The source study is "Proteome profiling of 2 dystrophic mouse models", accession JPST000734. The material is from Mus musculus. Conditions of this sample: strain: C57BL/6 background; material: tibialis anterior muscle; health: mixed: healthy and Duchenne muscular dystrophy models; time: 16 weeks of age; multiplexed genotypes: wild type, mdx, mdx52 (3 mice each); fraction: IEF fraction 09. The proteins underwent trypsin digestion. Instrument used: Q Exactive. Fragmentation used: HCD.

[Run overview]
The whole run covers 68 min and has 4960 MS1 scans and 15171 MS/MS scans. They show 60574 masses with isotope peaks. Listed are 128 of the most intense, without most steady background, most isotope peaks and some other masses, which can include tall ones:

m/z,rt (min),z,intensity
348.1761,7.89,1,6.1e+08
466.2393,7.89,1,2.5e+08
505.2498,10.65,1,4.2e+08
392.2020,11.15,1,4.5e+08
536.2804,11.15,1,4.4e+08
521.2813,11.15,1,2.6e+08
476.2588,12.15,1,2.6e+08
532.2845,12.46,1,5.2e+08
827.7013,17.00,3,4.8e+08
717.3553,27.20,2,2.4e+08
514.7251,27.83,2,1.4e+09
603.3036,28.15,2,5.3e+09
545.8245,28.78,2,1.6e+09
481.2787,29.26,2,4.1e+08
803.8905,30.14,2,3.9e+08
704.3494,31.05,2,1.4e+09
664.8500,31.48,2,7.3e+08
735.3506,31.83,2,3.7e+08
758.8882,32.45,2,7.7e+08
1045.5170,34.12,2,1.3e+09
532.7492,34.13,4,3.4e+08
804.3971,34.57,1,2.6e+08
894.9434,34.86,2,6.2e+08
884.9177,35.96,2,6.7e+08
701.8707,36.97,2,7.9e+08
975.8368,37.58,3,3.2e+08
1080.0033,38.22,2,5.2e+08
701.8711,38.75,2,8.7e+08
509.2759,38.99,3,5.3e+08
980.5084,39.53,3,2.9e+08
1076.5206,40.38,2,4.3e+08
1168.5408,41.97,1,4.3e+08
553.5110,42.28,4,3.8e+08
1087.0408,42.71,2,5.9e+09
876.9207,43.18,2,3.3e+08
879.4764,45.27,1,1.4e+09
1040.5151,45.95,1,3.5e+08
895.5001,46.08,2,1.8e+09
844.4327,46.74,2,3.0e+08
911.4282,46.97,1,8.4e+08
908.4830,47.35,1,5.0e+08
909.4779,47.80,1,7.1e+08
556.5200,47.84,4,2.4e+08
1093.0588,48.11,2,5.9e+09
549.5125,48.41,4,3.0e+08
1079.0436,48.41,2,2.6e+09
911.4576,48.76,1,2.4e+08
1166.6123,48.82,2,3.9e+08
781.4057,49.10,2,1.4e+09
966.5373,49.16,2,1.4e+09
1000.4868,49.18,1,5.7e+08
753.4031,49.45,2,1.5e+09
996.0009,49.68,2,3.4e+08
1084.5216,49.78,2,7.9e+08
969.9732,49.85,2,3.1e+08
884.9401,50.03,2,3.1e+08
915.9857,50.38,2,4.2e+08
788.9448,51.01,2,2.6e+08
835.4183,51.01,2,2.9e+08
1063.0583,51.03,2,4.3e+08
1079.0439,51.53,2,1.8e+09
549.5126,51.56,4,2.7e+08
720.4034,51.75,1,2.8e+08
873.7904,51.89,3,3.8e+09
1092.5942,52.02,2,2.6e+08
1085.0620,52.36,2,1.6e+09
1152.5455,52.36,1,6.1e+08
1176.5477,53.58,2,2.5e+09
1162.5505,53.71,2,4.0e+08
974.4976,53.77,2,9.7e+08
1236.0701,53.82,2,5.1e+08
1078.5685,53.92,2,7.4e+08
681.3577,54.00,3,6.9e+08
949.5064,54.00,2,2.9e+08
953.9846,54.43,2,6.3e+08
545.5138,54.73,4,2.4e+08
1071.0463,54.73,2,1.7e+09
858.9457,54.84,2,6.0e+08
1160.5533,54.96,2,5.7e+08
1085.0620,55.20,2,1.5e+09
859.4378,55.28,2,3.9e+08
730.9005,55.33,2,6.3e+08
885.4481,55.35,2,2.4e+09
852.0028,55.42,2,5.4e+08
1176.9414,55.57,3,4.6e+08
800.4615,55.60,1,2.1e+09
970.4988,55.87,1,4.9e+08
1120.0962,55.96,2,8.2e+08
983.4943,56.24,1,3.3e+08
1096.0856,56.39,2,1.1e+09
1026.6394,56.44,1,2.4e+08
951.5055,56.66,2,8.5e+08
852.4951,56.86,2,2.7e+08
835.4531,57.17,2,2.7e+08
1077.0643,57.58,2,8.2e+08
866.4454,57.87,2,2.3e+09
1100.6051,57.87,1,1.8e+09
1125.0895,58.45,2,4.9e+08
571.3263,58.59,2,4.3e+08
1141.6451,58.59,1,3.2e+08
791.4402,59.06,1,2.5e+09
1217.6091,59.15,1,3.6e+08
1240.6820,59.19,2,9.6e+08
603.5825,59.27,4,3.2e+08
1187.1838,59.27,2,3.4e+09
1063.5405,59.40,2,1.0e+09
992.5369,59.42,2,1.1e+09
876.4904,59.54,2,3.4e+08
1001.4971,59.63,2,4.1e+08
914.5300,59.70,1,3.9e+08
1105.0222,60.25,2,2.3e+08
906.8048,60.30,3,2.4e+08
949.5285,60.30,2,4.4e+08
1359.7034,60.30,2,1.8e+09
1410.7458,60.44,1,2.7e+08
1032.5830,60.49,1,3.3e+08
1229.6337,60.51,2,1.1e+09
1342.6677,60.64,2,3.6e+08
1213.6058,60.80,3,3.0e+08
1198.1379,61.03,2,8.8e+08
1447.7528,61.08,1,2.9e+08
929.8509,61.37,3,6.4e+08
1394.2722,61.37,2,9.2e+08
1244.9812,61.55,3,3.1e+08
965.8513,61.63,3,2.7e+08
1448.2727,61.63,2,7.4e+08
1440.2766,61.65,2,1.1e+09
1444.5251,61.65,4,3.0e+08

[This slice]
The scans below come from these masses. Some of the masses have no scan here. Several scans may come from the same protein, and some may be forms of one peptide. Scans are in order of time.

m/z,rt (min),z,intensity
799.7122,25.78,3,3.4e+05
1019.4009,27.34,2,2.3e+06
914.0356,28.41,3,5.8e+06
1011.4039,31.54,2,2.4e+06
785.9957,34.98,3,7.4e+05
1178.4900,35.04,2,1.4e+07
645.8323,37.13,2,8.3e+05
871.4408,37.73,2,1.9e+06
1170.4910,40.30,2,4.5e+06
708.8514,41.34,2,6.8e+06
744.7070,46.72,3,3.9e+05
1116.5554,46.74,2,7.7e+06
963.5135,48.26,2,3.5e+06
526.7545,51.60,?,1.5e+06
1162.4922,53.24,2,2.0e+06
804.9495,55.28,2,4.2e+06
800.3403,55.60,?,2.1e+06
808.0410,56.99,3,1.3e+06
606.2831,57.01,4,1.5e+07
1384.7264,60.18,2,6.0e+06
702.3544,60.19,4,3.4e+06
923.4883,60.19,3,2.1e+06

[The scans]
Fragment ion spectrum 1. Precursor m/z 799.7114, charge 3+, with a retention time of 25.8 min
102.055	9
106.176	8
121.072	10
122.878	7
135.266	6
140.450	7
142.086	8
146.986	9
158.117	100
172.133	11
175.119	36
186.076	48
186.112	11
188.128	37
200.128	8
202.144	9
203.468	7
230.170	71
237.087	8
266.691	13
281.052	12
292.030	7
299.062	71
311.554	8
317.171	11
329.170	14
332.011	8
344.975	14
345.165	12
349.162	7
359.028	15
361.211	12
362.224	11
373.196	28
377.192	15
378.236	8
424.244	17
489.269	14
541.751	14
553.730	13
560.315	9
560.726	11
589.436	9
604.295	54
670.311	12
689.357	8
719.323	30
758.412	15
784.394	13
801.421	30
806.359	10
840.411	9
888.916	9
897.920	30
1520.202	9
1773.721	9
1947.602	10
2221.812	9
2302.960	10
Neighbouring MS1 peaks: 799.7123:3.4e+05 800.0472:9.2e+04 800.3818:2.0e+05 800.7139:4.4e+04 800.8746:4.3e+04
Proposed peptide: (+229.16)-MQN(+0.98)DSAENETAEGEEK(+229.16)R
Estimated confidence: secure
Alternatives: n/a
What each peak is: Imm-E 102.055, y(1) 175.119, intact tag 230.170, y(2)++ 266.691, b(1) 361.211, y(5)++ 424.244, b(2) 489.269, b(3) 604.295, b(4) 719.323, b(5) 806.359

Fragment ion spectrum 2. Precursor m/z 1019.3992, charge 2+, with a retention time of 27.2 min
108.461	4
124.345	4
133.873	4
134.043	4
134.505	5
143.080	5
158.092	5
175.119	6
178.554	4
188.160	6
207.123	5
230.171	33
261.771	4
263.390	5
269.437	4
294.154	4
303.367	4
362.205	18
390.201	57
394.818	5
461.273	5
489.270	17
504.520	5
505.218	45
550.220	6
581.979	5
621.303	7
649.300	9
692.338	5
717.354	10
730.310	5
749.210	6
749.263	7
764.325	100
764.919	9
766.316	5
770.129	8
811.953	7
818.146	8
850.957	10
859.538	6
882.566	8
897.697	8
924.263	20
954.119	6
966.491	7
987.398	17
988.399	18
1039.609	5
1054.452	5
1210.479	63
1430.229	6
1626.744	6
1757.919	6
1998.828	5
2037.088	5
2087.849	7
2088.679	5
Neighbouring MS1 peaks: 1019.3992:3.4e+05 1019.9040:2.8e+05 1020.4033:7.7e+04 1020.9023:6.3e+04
Proposed peptide: (+229.16)-C(+57.02)VC(+57.02)DPGYSGEDC(+57.02)SM(+15.99)R
Estimated confidence: probable
Alternatives: n/a
What each peak is: y(1)-NH3 158.092, y(1) 175.119, intact tag 230.171, a(1) 362.205, b(1) 390.201, a(2) 461.273, b(2) 489.270, y(4)-CH4SO 505.218, a(3) 621.303, b(3) 649.300, b(4) 764.325, prec-CH4SO++ 987.398, y(11)-CH4SO 1210.479

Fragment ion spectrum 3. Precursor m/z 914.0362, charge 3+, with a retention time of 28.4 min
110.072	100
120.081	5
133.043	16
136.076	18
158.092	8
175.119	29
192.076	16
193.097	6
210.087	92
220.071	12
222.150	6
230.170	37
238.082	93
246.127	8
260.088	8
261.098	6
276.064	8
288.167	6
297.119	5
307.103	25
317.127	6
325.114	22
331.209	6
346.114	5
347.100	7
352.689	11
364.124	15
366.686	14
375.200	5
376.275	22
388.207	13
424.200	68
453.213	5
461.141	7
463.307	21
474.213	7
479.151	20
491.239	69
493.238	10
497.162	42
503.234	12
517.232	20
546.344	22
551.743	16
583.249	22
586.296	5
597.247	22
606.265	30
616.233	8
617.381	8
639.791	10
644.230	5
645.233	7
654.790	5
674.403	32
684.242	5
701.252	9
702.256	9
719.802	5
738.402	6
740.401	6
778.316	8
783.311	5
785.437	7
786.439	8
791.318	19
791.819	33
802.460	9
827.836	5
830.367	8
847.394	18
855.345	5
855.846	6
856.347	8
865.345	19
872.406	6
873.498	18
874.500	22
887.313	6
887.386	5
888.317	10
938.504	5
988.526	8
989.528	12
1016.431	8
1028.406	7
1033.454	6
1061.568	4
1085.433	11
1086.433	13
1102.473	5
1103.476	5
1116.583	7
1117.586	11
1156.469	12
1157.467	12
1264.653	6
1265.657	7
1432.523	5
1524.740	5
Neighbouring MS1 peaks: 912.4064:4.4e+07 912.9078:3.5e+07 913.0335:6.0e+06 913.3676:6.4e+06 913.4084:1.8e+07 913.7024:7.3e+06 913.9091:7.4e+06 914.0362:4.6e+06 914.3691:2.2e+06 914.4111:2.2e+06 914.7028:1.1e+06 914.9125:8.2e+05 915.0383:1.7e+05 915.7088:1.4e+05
Proposed peptide: (+229.16)-GRC(+57.02)EDGEC(+57.02)IC(+57.02)DAGYSGDDC(+57.02)GVR via the M+3 peak
Estimated confidence: secure
Alternatives: n/a
What each peak is: Imm-C(cam) 133.043, Imm-Y 136.076, y(1)-NH3 158.092, y(1) 175.119, b(2)++ 222.150, intact tag 230.170, internal-SGD 260.088, internal-C(+57.02)GV 317.127, y(3) 331.209, internal-GEC(+57.02) 347.100, b(4)++ 366.686, b(5)++ 424.200, y(4)-NH3 474.213, y(4) 491.239, b(7)++ 517.232, b(3)-NH3 586.296, b(8)++ 597.247, y(5) 606.265, y(7) 778.316, b(11)++ 791.318, b(11)++ M+1 791.819, b(5)-NH3 830.367, b(5) 847.394, b(13)++ 855.345, b(13)++ M+1 855.846, b(13)++ M+2 856.347, y(8) 865.345, b(6)-NH3 887.386, b(7)-NH3 1016.431, y(9) 1028.406, b(7) 1033.454, y(10) 1085.433, y(10) M+1 1086.433, y(11) 1156.469, y(11) M+1 1157.467

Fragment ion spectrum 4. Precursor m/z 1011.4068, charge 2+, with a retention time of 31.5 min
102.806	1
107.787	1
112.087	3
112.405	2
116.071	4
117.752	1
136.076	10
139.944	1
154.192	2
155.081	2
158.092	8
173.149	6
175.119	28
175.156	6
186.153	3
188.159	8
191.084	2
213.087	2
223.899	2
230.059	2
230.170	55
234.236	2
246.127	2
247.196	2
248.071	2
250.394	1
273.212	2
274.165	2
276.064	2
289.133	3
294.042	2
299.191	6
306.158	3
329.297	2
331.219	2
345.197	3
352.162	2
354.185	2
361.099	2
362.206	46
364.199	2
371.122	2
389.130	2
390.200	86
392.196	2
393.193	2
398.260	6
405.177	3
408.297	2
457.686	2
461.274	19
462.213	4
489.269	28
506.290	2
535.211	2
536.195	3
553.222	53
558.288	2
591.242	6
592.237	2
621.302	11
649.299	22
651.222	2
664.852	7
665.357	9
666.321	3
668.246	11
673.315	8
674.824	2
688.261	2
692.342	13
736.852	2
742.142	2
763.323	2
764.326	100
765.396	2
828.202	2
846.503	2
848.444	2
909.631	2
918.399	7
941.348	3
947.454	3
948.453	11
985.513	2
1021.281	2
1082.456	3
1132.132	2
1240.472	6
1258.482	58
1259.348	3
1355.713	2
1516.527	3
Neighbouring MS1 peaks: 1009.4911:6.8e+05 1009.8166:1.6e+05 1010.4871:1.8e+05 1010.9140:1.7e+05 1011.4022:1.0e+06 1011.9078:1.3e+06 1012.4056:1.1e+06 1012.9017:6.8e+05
Compared with scan 2, this peptide measures about 15.98 Da lighter. Shared peaks include that scan's b(1), b(2), b(3), b(4) and y(1).
Proposed peptide: (+229.16)-C(+57.02)VC(+57.02)DPGYSGEDC(+57.02)SMR
Estimated confidence: secure
Alternatives: n/a
What each peak is: Imm-R-NH3 112.087, Imm-Y 136.076, internal-PG 155.081, y(1)-NH3 158.092, y(1) 175.119, internal-DP 213.087, internal-C(+57.02)S-H2O 230.059, intact tag 230.170, internal-C(+57.02)S 248.071, internal-C(+57.02)D 276.064, y(2)-NH3 289.133, y(2) 306.158, a(1) 362.206, internal-SGED 389.130, b(1) 390.200, y(3) 393.193, internal-PGYS 405.177, a(2) 461.274, b(2) 489.269, y(4)-H2O 535.211, y(4)-NH3 536.195, y(4) 553.222, internal-PGYSGE 591.242, a(3) 621.302, b(3) 649.299, y(5)-NH3 651.222, y(5) 668.246, b(4) 764.326, b(6) 918.399, y(8) 941.348, y(11)-H2O 1240.472, y(11) 1258.482

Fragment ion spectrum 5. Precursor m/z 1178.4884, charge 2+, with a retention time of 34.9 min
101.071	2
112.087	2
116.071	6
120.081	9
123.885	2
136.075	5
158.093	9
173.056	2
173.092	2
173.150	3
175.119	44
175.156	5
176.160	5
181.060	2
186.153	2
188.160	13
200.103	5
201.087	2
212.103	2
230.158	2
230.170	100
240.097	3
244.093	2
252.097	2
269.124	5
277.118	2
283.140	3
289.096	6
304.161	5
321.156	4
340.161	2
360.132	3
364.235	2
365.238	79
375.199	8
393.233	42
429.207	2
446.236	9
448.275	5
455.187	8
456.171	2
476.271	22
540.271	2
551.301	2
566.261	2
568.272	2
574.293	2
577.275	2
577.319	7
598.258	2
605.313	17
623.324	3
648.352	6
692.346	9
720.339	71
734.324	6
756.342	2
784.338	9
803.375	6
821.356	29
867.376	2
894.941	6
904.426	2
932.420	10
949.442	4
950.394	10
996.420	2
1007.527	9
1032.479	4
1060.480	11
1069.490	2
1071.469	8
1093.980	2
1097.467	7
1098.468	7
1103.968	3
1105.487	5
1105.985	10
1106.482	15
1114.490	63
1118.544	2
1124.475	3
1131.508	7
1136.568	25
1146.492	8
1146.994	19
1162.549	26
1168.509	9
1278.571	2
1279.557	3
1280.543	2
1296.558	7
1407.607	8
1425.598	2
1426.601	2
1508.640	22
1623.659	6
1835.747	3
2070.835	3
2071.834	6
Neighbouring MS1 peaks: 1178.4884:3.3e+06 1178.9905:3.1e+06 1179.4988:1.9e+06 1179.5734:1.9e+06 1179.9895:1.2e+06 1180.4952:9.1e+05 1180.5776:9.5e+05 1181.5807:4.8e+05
Proposed peptide: (+229.16)-YM(+15.99)EDM(+15.99)EQAFESC(+57.02)QAAER
Estimated confidence: secure
Alternatives: n/a
What each peak is: Imm-Q 101.071, Imm-R-NH3 112.087, Imm-F 120.081, Imm-Y 136.075, y(1)-NH3 158.093, y(1) 175.119, intact tag 230.170, y(2) 304.161, internal-C(+57.02)QA 360.132, a(1) 365.238, y(3) 375.199, b(1) 393.233, y(4)-NH3 429.207, y(4) 446.236, b(2)-CH4SO 476.271, b(2) 540.271, y(5) 574.293, b(3)-CH4SO 605.313, b(4)-CH4SO 720.339, y(6) 734.324, a(4) 756.342, b(4) 784.338, y(7) 821.356, b(5)-CH4SO 867.376, y(8) 950.394, b(6)-CH4SO 996.420, y(9) 1097.467, y(9) M+1 1098.468, b(7)-CH4SO 1124.475, prec-CH4SO++ 1146.492, prec-CH4SO++ M+1 1146.994, y(10) 1168.509, y(11) 1296.558, y(12)-H2O 1407.607, y(12) 1425.598, y(12) M+1 1426.601, y(13)-CH4SO 1508.640, y(14)-CH4SO 1623.659

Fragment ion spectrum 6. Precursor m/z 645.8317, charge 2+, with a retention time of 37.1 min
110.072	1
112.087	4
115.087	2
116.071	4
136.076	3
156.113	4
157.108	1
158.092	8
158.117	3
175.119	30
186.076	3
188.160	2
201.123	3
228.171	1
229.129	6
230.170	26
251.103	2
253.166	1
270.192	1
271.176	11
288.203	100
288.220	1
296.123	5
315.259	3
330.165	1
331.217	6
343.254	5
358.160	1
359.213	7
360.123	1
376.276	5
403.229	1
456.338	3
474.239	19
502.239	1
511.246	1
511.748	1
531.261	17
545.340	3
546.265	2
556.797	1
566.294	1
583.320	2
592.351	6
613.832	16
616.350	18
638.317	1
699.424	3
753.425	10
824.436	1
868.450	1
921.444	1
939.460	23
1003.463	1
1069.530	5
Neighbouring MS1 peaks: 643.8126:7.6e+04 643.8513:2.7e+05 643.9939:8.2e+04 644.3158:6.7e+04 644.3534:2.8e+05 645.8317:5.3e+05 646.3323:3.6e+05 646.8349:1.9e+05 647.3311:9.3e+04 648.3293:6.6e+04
Proposed peptide: (+229.16)-EDGLPM(+15.99)DLR
Estimated confidence: secure
Alternatives: n/a
What each peak is: Imm-R-NH3 112.087, y(1)-H2O 157.108, y(1)-NH3 158.092, y(1) 175.119, intact tag 230.170, y(2)-H2O 270.192, y(2)-NH3 271.176, y(2) 288.203, a(1) 331.217, b(1) 359.213, internal-PM(+15.99)D 360.123, y(3) 403.229, b(2) 474.239, b(3) 531.261, y(5)-CH4SO 583.320, prec-CH4SO++ 613.832, y(7)-CH4SO 753.425, b(6)-CH4SO 824.436, y(8)-CH4SO 868.450, b(7)-CH4SO 939.460, b(7) 1003.463

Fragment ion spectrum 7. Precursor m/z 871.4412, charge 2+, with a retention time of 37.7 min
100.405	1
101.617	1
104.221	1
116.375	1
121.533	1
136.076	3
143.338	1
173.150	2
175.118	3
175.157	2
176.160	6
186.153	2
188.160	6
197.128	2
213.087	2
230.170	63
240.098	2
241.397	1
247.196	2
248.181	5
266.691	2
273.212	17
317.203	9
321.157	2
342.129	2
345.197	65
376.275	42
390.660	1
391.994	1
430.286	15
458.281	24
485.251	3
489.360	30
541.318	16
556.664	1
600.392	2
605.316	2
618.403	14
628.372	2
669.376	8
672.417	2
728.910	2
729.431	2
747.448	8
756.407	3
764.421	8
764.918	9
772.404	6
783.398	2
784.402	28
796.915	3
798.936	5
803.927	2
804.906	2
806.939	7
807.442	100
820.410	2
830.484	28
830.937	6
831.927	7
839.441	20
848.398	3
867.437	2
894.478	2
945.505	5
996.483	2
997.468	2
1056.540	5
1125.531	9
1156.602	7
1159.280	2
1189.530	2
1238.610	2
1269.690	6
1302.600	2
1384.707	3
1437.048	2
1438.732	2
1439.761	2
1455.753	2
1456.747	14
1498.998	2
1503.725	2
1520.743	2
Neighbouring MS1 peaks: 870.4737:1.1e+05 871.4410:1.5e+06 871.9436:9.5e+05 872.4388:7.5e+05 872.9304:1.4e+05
Proposed peptide: (+229.16)-DLM(+15.99)QDM(+15.99)EELK(+229.16)
Estimated confidence: secure
Alternatives: n/a
What each peak is: intact tag 230.170, a(1) 317.203, b(1) 345.197, y(1) 376.275, a(2) 430.286, b(2) 458.281, y(2) 489.360, b(3)-CH4SO 541.318, y(3)-H2O 600.392, b(3) 605.316, y(3) 618.403, b(4)-CH4SO 669.376, y(4)-H2O 729.431, y(4) 747.448, b(5)-CH4SO 784.402, a(5) 820.410, y(5)-CH4SO 830.484, prec-CH4SO++ 839.441, b(5) 848.398, y(5) 894.478, y(6)-CH4SO 945.505, b(8)-CH4SO 1189.530, b(9)-CH4SO 1302.600

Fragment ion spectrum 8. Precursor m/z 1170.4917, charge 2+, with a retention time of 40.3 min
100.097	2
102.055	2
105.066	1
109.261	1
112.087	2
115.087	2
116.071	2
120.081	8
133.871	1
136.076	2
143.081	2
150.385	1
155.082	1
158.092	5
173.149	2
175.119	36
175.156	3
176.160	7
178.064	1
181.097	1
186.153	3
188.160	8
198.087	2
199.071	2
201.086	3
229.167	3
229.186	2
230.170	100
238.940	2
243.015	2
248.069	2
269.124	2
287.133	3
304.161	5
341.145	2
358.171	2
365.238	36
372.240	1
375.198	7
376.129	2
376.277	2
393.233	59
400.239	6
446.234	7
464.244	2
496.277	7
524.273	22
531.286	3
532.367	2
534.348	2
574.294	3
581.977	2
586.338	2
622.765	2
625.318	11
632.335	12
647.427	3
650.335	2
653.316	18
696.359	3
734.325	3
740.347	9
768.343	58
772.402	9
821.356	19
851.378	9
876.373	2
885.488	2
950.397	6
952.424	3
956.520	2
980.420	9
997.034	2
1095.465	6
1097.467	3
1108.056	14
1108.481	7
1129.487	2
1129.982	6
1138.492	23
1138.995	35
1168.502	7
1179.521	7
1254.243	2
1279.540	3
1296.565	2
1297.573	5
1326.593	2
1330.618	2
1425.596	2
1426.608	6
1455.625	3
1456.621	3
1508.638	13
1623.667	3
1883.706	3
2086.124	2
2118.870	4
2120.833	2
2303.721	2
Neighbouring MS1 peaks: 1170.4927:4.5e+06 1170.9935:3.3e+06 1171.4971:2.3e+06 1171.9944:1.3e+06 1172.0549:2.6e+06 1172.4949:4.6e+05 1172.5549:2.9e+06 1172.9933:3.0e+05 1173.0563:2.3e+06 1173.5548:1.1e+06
Against scan 5, the neutral mass is about 15.99 Da lighter. Shared peaks include that scan's y(5), y(6), y(7), y(8), y(9), y(10), y(11) and y(12). Shifted by that mass: that scan's b(2) to 524.273, b(4) to 768.343.
Proposed peptide: (+229.16)-YMEDM(+15.99)EQAFESC(+57.02)QAAER
Estimated confidence: secure
Alternatives: n/a
What each peak is: Imm-E 102.055, Imm-R-NH3 112.087, internal-AA-CO 115.087, Imm-F 120.081, Imm-Y 136.076, internal-AA 143.081, y(1)-NH3 158.092, y(1) 175.119, internal-AE 201.086, intact tag 230.170, internal-SC(+57.02) 248.069, y(2)-NH3 287.133, y(2) 304.161, y(3)-NH3 358.171, a(1) 365.238, y(3) 375.198, internal-SC(+57.02)Q 376.129, b(1) 393.233, y(4) 446.234, a(2) 496.277, b(2) 524.273, y(5) 574.294, a(3) 625.318, b(3) 653.316, y(6) 734.325, a(4) 740.347, b(4) 768.343, y(7) 821.356, b(5)-CH4SO 851.378, y(8) 950.397, b(6)-CH4SO 980.420, y(9) 1097.467, b(7)-CH4SO 1108.481, prec-CH4SO++ 1138.492, prec-CH4SO++ M+1 1138.995, y(10) 1168.502, b(8)-CH4SO 1179.521, y(11)-NH3 1279.540, y(11) 1296.565, b(9)-CH4SO 1326.593, y(12) 1425.596, b(10)-CH4SO 1455.625, b(10)-CH4SO M+1 1456.621, y(13)-CH4SO 1508.638, y(14)-CH4SO 1623.667

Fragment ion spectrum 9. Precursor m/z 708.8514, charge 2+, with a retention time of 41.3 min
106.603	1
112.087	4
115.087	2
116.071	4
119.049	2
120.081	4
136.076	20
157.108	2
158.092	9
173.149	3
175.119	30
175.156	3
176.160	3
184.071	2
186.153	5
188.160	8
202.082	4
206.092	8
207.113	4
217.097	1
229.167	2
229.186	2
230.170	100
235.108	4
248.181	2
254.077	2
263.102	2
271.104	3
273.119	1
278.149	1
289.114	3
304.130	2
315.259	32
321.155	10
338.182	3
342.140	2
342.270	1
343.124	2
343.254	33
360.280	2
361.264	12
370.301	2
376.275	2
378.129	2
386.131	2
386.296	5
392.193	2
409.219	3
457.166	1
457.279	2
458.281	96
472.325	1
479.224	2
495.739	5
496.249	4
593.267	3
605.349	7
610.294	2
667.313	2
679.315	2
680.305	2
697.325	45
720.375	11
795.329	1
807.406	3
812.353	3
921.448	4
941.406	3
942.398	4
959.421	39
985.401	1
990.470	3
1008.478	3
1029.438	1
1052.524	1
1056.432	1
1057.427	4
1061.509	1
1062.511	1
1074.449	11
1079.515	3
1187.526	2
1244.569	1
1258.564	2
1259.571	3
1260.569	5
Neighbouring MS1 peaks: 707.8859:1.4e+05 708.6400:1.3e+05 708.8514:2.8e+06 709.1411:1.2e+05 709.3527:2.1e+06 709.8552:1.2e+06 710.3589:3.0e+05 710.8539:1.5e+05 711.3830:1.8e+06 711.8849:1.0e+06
Proposed peptide: (+229.16)-IN(+0.98)FDSNSAYR
Estimated confidence: secure
Alternatives: n/a
What each peak is: Imm-R-NH3 112.087, Imm-F 120.081, Imm-Y 136.076, y(1)-H2O 157.108, y(1)-NH3 158.092, y(1) 175.119, internal-SN-H2O 184.071, internal-SN 202.082, internal-AY-CO 207.113, intact tag 230.170, internal-AY 235.108, internal-N(+0.98)F 263.102, internal-SNS-H2O 271.104, internal-NSA 273.119, internal-SNS 289.114, a(1) 315.259, y(2)-NH3 321.155, y(2) 338.182, b(1) 343.254, internal-N(+0.98)FD 378.129, y(3)-NH3 392.193, y(3) 409.219, b(2) 458.281, y(4)-NH3 479.224, y(4) 496.249, y(5)-NH3 593.267, b(3) 605.349, y(5) 610.294, y(6)-H2O 679.315, y(6)-NH3 680.305, y(6) 697.325, b(4) 720.375, y(7)-NH3 795.329, b(5) 807.406, y(7) 812.353, b(6) 921.448, y(8)-H2O 941.406, y(8)-NH3 942.398, y(8) 959.421, b(7)-H2O 990.470, b(7) 1008.478, y(9)-H2O 1056.432, y(9)-NH3 1057.427, b(8)-H2O 1061.509, b(8)-H2O M+1 1062.511, y(9) 1074.449, b(8) 1079.515

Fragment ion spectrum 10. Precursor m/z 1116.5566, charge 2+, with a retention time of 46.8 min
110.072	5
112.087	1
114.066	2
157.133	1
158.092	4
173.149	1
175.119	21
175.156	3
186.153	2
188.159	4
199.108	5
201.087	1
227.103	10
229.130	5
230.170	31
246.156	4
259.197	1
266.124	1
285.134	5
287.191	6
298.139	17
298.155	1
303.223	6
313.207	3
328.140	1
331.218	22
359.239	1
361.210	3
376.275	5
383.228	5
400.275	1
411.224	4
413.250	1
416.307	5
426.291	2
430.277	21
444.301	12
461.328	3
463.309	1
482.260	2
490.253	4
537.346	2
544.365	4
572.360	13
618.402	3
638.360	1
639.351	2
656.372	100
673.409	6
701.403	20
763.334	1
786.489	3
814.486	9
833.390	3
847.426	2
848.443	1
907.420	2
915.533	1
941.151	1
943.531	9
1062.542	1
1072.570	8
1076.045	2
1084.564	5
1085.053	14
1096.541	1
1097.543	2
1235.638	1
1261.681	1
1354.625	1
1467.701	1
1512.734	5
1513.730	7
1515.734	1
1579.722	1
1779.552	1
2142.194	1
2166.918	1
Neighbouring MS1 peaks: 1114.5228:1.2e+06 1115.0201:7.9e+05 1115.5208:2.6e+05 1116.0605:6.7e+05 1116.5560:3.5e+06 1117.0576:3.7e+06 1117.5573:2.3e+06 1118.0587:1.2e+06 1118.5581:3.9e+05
Proposed peptide: (+229.16)-TLQELEEM(+15.99)QNDPEAIAR
Estimated confidence: secure
Alternatives: n/a
What each peak is: Imm-R-NH3 112.087, y(1)-NH3 158.092, y(1) 175.119, internal-PE-CO 199.108, internal-EA 201.087, internal-PE 227.103, y(2)-NH3 229.130, intact tag 230.170, y(2) 246.156, internal-PEA 298.139, a(1) 303.223, b(1) 331.218, y(3) 359.239, internal-PEAI 411.224, y(4)-NH3 413.250, a(2) 416.307, b(2)-H2O 426.291, y(4) 430.277, b(2) 444.301, internal-PEAIA 482.260, a(3) 544.365, b(3) 572.360, y(6)-H2O 638.360, y(6)-NH3 639.351, y(6) 656.372, a(4) 673.409, b(4) 701.403, a(5) 786.489, b(5) 814.486, a(6) 915.533, b(6) 943.531, b(7) 1072.570, y(10)-CH4SO 1096.541, y(10)-CH4SO M+1 1097.543, y(12)-CH4SO 1354.625, y(13)-CH4SO 1467.701, b(11)-CH4SO 1512.734, b(11)-CH4SO M+1 1513.730

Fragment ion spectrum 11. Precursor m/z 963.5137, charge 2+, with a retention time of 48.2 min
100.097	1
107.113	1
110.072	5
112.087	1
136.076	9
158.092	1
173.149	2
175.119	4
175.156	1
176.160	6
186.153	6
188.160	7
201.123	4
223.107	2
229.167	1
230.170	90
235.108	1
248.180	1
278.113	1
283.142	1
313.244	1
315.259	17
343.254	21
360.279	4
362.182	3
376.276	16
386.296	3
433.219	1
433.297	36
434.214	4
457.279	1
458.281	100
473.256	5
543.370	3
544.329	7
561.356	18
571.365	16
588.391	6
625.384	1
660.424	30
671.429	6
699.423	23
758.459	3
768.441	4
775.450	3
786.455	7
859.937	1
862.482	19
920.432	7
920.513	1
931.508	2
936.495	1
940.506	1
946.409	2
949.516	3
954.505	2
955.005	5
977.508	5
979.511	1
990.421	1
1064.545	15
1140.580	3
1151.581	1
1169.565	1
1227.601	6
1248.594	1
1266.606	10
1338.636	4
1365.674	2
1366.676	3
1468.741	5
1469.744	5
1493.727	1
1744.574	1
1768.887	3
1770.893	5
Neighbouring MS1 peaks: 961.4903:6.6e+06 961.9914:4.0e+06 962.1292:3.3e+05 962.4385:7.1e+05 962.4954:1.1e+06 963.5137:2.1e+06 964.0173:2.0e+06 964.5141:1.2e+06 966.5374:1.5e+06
Proposed peptide: (+229.16)-LDLQSYDSDVQGK(+229.16)
Estimated confidence: secure
Alternatives: n/a
What each peak is: Imm-Y 136.076, intact tag 230.170, a(1) 315.259, b(1) 343.254, y(1) 376.276, y(2) 433.297, b(2) 458.281, a(3) 543.370, y(3)-NH3 544.329, y(3) 561.356, b(3) 571.365, y(4) 660.424, a(4) 671.429, b(4) 699.423, a(5) 758.459, b(5)-H2O 768.441, y(5) 775.450, b(5) 786.455, y(6) 862.482, b(6)-H2O 931.508, b(6) 949.516, prec-H2O++ 954.505, prec-NH3++ 955.005, y(7) 977.508, b(7) 1064.545, y(8) 1140.580, b(8) 1151.581, y(9) 1227.601, b(9)-H2O 1248.594, b(9) 1266.606, y(10)-NH3 1338.636, b(10) 1365.674, y(11) 1468.741, y(11) M+1 1469.744, b(11) 1493.727

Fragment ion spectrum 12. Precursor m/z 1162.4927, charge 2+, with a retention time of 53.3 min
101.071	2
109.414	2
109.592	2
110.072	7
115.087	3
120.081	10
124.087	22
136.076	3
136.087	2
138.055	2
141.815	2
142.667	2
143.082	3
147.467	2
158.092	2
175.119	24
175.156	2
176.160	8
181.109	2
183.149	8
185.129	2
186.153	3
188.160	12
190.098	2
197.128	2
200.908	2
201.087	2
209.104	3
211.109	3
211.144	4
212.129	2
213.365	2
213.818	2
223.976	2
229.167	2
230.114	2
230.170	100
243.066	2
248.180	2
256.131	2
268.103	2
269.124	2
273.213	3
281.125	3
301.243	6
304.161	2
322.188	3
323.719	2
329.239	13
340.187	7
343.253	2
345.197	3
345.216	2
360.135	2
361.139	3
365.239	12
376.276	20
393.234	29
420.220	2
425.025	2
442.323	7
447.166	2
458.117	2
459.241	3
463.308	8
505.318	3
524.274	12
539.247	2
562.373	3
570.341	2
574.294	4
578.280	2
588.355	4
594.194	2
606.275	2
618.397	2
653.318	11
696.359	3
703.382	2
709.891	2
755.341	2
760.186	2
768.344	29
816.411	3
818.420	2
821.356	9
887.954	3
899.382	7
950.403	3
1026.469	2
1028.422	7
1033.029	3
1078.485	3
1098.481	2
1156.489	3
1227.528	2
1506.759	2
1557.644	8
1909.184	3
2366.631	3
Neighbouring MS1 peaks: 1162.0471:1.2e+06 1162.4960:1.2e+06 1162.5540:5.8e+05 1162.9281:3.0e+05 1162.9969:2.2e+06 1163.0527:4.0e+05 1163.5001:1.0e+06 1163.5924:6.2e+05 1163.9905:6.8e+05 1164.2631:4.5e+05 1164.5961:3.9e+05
Against scan 8, the neutral mass is about 16.00 Da lighter. The peaks in common include that scan's b(2), b(3), b(4), y(1), y(2), y(5), y(7) and y(8).
Proposed peptide: (+229.16)-YMEDMEQAFESC(+57.02)QAAER
Estimated confidence: secure
Alternatives: n/a
What each peak is: Imm-Q 101.071, Imm-F 120.081, Imm-Y 136.076, y(1)-NH3 158.092, y(1) 175.119, intact tag 230.170, y(2) 304.161, internal-C(+57.02)QA 360.135, a(1) 365.239, b(1) 393.234, internal-SC(+57.02)QA 447.166, b(2) 524.274, y(5) 574.294, b(3) 653.318, b(4) 768.344, y(7) 821.356, b(5) 899.382, y(8) 950.403, b(6) 1028.422, b(7) 1156.489, b(8) 1227.528

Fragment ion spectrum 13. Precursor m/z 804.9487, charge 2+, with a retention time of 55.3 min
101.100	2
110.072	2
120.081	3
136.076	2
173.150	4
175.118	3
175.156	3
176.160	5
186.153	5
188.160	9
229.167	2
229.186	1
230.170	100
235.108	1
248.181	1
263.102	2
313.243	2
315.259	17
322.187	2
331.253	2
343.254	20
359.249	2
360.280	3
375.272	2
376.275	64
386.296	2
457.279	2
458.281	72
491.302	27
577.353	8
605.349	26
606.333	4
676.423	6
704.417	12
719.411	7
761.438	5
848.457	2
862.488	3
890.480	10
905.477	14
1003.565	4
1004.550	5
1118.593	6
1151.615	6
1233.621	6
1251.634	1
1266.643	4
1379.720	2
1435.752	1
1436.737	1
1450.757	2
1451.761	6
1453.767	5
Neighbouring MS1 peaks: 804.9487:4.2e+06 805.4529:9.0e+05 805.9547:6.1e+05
Proposed peptide: (+229.16)-IDFVGELN(+0.98)DK(+229.16)
Estimated confidence: secure
Alternatives: n/a
What each peak is: Imm-F 120.081, intact tag 230.170, internal-DF-CO 235.108, internal-DF 263.102, a(1) 315.259, b(1) 343.254, y(1)-NH3 359.249, y(1) 376.275, b(2) 458.281, y(2) 491.302, a(3) 577.353, b(3) 605.349, y(3) 606.333, a(4) 676.423, b(4) 704.417, y(4) 719.411, b(5) 761.438, y(5) 848.457, a(6) 862.488, b(6) 890.480, y(6) 905.477, b(7) 1003.565, y(7) 1004.550, b(8) 1118.593, y(8) 1151.615, b(9) 1233.621, y(9) 1266.643

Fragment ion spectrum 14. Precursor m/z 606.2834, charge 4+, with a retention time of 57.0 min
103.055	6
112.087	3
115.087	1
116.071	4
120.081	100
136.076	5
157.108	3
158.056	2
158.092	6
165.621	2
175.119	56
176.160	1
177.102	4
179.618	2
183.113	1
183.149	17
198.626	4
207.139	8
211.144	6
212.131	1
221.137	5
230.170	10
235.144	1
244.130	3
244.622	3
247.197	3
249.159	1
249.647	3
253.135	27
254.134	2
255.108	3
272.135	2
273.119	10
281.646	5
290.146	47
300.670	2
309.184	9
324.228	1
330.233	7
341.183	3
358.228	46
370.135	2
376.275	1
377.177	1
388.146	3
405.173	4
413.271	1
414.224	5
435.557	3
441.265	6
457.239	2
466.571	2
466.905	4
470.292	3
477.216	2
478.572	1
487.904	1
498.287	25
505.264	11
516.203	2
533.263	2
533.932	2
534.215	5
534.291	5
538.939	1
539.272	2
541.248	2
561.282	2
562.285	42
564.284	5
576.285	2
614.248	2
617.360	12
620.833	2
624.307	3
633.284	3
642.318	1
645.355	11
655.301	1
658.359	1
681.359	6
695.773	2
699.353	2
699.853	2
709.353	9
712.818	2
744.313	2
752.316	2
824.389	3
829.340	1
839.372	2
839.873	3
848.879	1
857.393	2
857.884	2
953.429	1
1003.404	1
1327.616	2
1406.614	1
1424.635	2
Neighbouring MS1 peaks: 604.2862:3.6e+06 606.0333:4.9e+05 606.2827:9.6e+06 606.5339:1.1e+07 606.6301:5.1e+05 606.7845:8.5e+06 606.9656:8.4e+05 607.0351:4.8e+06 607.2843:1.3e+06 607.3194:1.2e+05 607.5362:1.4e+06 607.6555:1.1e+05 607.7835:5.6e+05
Proposed peptide: (+229.16)-QM(+15.99)GFPLIYVEAEQVEDDR with a calcium ion in place of two protons (+37.947 Da) (unlocalised)
Estimated confidence: probable
Alternatives: n/a
What each peak is: Imm-R-NH3 112.087, Imm-F 120.081, Imm-Y 136.076, y(1)-H2O 157.108, y(1)-NH3 158.092, y(1) 175.119, internal-PL-CO 183.149, internal-PL 211.144, intact tag 230.170, y(2)-H2O 272.135, y(2)-NH3 273.119, y(2) 290.146, internal-PLI 324.228, a(1) 330.233, b(1) 358.228, y(3)-NH3 388.146, y(3) 405.173, b(2)-CH4SO 441.265, b(3)-CH4SO 498.287, b(2) 505.264, y(4)-H2O 516.203, y(4) 534.215, a(3) 534.291, b(3) 562.285, y(10)++ 614.248, y(5) 633.284, b(4)-CH4SO 645.355, a(4) 681.359, y(11)++ 695.773, b(4) 709.353, y(6)-NH3 744.313, y(12)++ 752.316, y(14)-NH3++ 848.879, y(14)++ 857.393

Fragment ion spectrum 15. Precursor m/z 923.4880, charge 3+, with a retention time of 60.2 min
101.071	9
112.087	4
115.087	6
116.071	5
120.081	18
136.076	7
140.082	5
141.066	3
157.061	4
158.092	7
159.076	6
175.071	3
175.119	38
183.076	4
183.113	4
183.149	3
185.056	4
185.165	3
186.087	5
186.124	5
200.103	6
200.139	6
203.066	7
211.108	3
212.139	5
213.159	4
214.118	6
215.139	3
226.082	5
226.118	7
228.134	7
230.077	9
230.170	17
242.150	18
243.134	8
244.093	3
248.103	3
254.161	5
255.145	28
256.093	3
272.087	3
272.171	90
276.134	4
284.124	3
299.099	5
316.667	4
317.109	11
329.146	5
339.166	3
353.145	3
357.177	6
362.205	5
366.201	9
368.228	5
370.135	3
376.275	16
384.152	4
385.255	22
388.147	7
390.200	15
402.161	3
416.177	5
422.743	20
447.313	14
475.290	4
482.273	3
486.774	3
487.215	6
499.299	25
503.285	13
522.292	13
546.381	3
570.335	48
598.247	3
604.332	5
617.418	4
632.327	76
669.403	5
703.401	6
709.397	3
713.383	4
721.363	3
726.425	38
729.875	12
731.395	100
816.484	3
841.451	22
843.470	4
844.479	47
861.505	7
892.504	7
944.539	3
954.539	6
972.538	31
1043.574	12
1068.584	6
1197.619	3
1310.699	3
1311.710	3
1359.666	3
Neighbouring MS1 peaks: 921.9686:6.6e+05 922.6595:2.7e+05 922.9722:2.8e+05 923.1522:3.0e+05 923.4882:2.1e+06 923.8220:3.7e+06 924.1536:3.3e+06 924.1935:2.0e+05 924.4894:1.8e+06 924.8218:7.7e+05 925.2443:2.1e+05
Proposed peptide: (+229.16)-C(+57.02)LEVLQASDNVLENLDGVANLPR
Estimated confidence: secure
Alternatives: n/a
What each peak is: Imm-Q 101.071, Imm-R-NH3 112.087, internal-AS-H2O 141.066, y(1)-NH3 158.092, internal-AS 159.076, internal-SD-CO 175.071, y(1) 175.119, internal-SD-H2O 185.056, internal-VL-CO 185.165, internal-AN 186.087, internal-NV-CO 186.124, internal-QA 200.103, internal-NL-CO 200.139, internal-SD 203.066, internal-VL 213.159, internal-NV 214.118, internal-LE-CO 215.139, internal-EN-H2O 226.082, internal-NL 228.134, internal-DN 230.077, intact tag 230.170, internal-LQ 242.150, internal-LE 243.134, internal-EN 244.093, y(2)-H2O 254.161, y(2)-NH3 255.145, y(2) 272.171, internal-SDN-H2O 299.099, internal-SDN 317.109, internal-DNV 329.146, internal-LEN-H2O 339.166, internal-LEN 357.177, a(1) 362.205, y(3)-NH3 368.228, y(3) 385.255, internal-ASDN 388.147, b(1) 390.200, internal-QASD 402.161, internal-SDNV 416.177, a(2) 475.290, y(4)-NH3 482.273, y(4) 499.299, b(2) 503.285, y(5) 570.335, a(3) 604.332, b(3) 632.327, y(6) 669.403, a(4) 703.401, y(7)-NH3 709.397, b(4)-H2O 713.383, y(7) 726.425, b(4) 731.395, a(5) 816.484, y(8) 841.451, b(5) 844.479, a(6) 944.539, y(9) 954.539, b(6) 972.538, b(7) 1043.574, y(10) 1068.584, y(11) 1197.619, y(12) 1310.699, y(12) M+1 1311.710, b(10) 1359.666

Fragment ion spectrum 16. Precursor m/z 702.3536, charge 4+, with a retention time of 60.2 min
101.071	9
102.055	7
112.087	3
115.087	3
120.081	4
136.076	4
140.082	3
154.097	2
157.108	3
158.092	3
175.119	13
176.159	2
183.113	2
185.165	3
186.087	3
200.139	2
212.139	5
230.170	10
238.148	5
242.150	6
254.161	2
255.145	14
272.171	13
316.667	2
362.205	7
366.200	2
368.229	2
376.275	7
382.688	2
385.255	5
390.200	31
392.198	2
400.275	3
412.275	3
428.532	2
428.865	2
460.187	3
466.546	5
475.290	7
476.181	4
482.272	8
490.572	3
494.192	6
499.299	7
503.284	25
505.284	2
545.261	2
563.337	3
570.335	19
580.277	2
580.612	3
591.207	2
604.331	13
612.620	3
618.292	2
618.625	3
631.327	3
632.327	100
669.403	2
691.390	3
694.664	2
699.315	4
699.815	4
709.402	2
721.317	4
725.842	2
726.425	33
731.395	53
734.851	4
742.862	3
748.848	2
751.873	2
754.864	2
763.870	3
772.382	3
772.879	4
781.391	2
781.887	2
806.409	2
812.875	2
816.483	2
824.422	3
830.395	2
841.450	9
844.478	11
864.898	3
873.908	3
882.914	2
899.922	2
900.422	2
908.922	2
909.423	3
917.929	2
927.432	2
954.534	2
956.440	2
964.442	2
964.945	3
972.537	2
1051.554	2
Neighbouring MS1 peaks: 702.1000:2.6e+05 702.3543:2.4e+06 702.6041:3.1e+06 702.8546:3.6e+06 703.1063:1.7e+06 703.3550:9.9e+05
Relative to scan 15, the neutral mass is about 37.94 Da heavier. Recurring here: that scan's y(2), y(3), y(4), y(5), y(6), y(7), y(8) and y(9).
Proposed peptide: (+229.16)-C(+57.02)LEVLQASDNVLENLDGVANLPR with a calcium ion in place of two protons (+37.947 Da) (unlocalised)
Estimated confidence: probable
Alternatives: n/a
What each peak is: Imm-Q 101.071, Imm-E 102.055, Imm-R-NH3 112.087, y(1)-H2O 157.108, y(1)-NH3 158.092, y(1) 175.119, internal-AN 186.087, intact tag 230.170, internal-LQ 242.150, y(2)-H2O 254.161, y(2)-NH3 255.145, y(2) 272.171, a(1) 362.205, y(3)-NH3 368.229, y(3) 385.255, b(1) 390.200, a(2) 475.290, y(4)-NH3 482.272, internal-NVLE(+37.95) 494.192, y(4) 499.299, b(2) 503.284, y(5) 570.335, a(3) 604.331, y(11)++ 618.292, b(3) 632.327, y(6) 669.403, y(7)-NH3 709.402, y(7) 726.425, b(4) 731.395, y(14)-H2O++ 772.382, y(14)-NH3++ 772.879, y(14)++ 781.391, y(14)++ M+1 781.887, a(5) 816.483, y(8)-NH3 824.422, y(8) 841.450, b(5) 844.478, y(16)-NH3++ 873.908, y(17)-H2O++ 908.922, y(17)-NH3++ 909.423, y(17)++ 917.929, y(9) 954.534, b(6) 972.537, y(10)-NH3 1051.554

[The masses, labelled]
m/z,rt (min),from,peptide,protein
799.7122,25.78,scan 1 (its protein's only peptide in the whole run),(+229.16)-MQN(+0.98)DSAENETAEGEEK(+229.16)R,Cald1 (rests on one peptide)
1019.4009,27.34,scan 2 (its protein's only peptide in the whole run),(+229.16)-C(+57.02)VC(+57.02)DPGYSGEDC(+57.02)SM(+15.99)R,Tnxb (rests on one peptide)
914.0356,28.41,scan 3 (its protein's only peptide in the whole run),(+229.16)-GRC(+57.02)EDGEC(+57.02)IC(+57.02)DAGYSGDDC(+57.02)GVR via the M+3 peak,Tnxb (rests on one peptide)
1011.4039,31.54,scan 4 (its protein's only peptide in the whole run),(+229.16)-C(+57.02)VC(+57.02)DPGYSGEDC(+57.02)SMR,Tnxb (rests on one peptide)
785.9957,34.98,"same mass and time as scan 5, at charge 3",(+229.16)-YM(+15.99)EDM(+15.99)EQAFESC(+57.02)QAAER,Pacsin3
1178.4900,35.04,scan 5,(+229.16)-YM(+15.99)EDM(+15.99)EQAFESC(+57.02)QAAER,Pacsin3
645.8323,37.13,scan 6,(+229.16)-EDGLPM(+15.99)DLR,Ccdc141
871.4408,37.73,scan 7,(+229.16)-DLM(+15.99)QDM(+15.99)EELK(+229.16),Clip1
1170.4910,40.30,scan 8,(+229.16)-YMEDM(+15.99)EQAFESC(+57.02)QAAER,Pacsin3
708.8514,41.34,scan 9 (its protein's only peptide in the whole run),(+229.16)-IN(+0.98)FDSNSAYR,Sucla2 (rests on one peptide)
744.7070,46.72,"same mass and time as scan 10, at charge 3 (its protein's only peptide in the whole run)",(+229.16)-TLQELEEM(+15.99)QNDPEAIAR,Vps37c (rests on one peptide)
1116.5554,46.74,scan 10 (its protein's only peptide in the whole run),(+229.16)-TLQELEEM(+15.99)QNDPEAIAR,Vps37c (rests on one peptide)
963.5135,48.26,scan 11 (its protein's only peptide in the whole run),(+229.16)-LDLQSYDSDVQGK(+229.16),Sms (rests on one peptide)
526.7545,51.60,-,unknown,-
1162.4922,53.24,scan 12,(+229.16)-YMEDMEQAFESC(+57.02)QAAER,Pacsin3
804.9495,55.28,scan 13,(+229.16)-IDFVGELN(+0.98)DK(+229.16),Npepps
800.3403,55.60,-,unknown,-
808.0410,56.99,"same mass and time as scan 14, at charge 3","(+229.16)-QM(+15.99)GFPLIYVEAEQVEDDR and a calcium ion in place of two protons (+37.947 Da), position not fixed by the fragments",Npepps
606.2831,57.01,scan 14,"(+229.16)-QM(+15.99)GFPLIYVEAEQVEDDR, carrying a calcium ion in place of two protons (+37.947 Da) at an undetermined site",Npepps
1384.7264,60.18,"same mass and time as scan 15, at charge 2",(+229.16)-C(+57.02)LEVLQASDNVLENLDGVANLPR,Rabggta
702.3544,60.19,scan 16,"(+229.16)-C(+57.02)LEVLQASDNVLENLDGVANLPR, carrying a calcium ion in place of two protons (+37.947 Da) at an undetermined site",Rabggta
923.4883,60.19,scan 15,(+229.16)-C(+57.02)LEVLQASDNVLENLDGVANLPR,Rabggta

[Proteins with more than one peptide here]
- Scans 2, 3 and 4: 2 peptides of Tenascin XB (Tnxb, A0A5F8MPH8). These scans cover residues 313-327 and 368-389 of its 4356 residues.
- Scans 13 and 14: 2 peptides of Puromycin-sensitive aminopeptidase (Npepps, Q11011). These scans cover residues 147-156 and 501-518 of its 920 residues.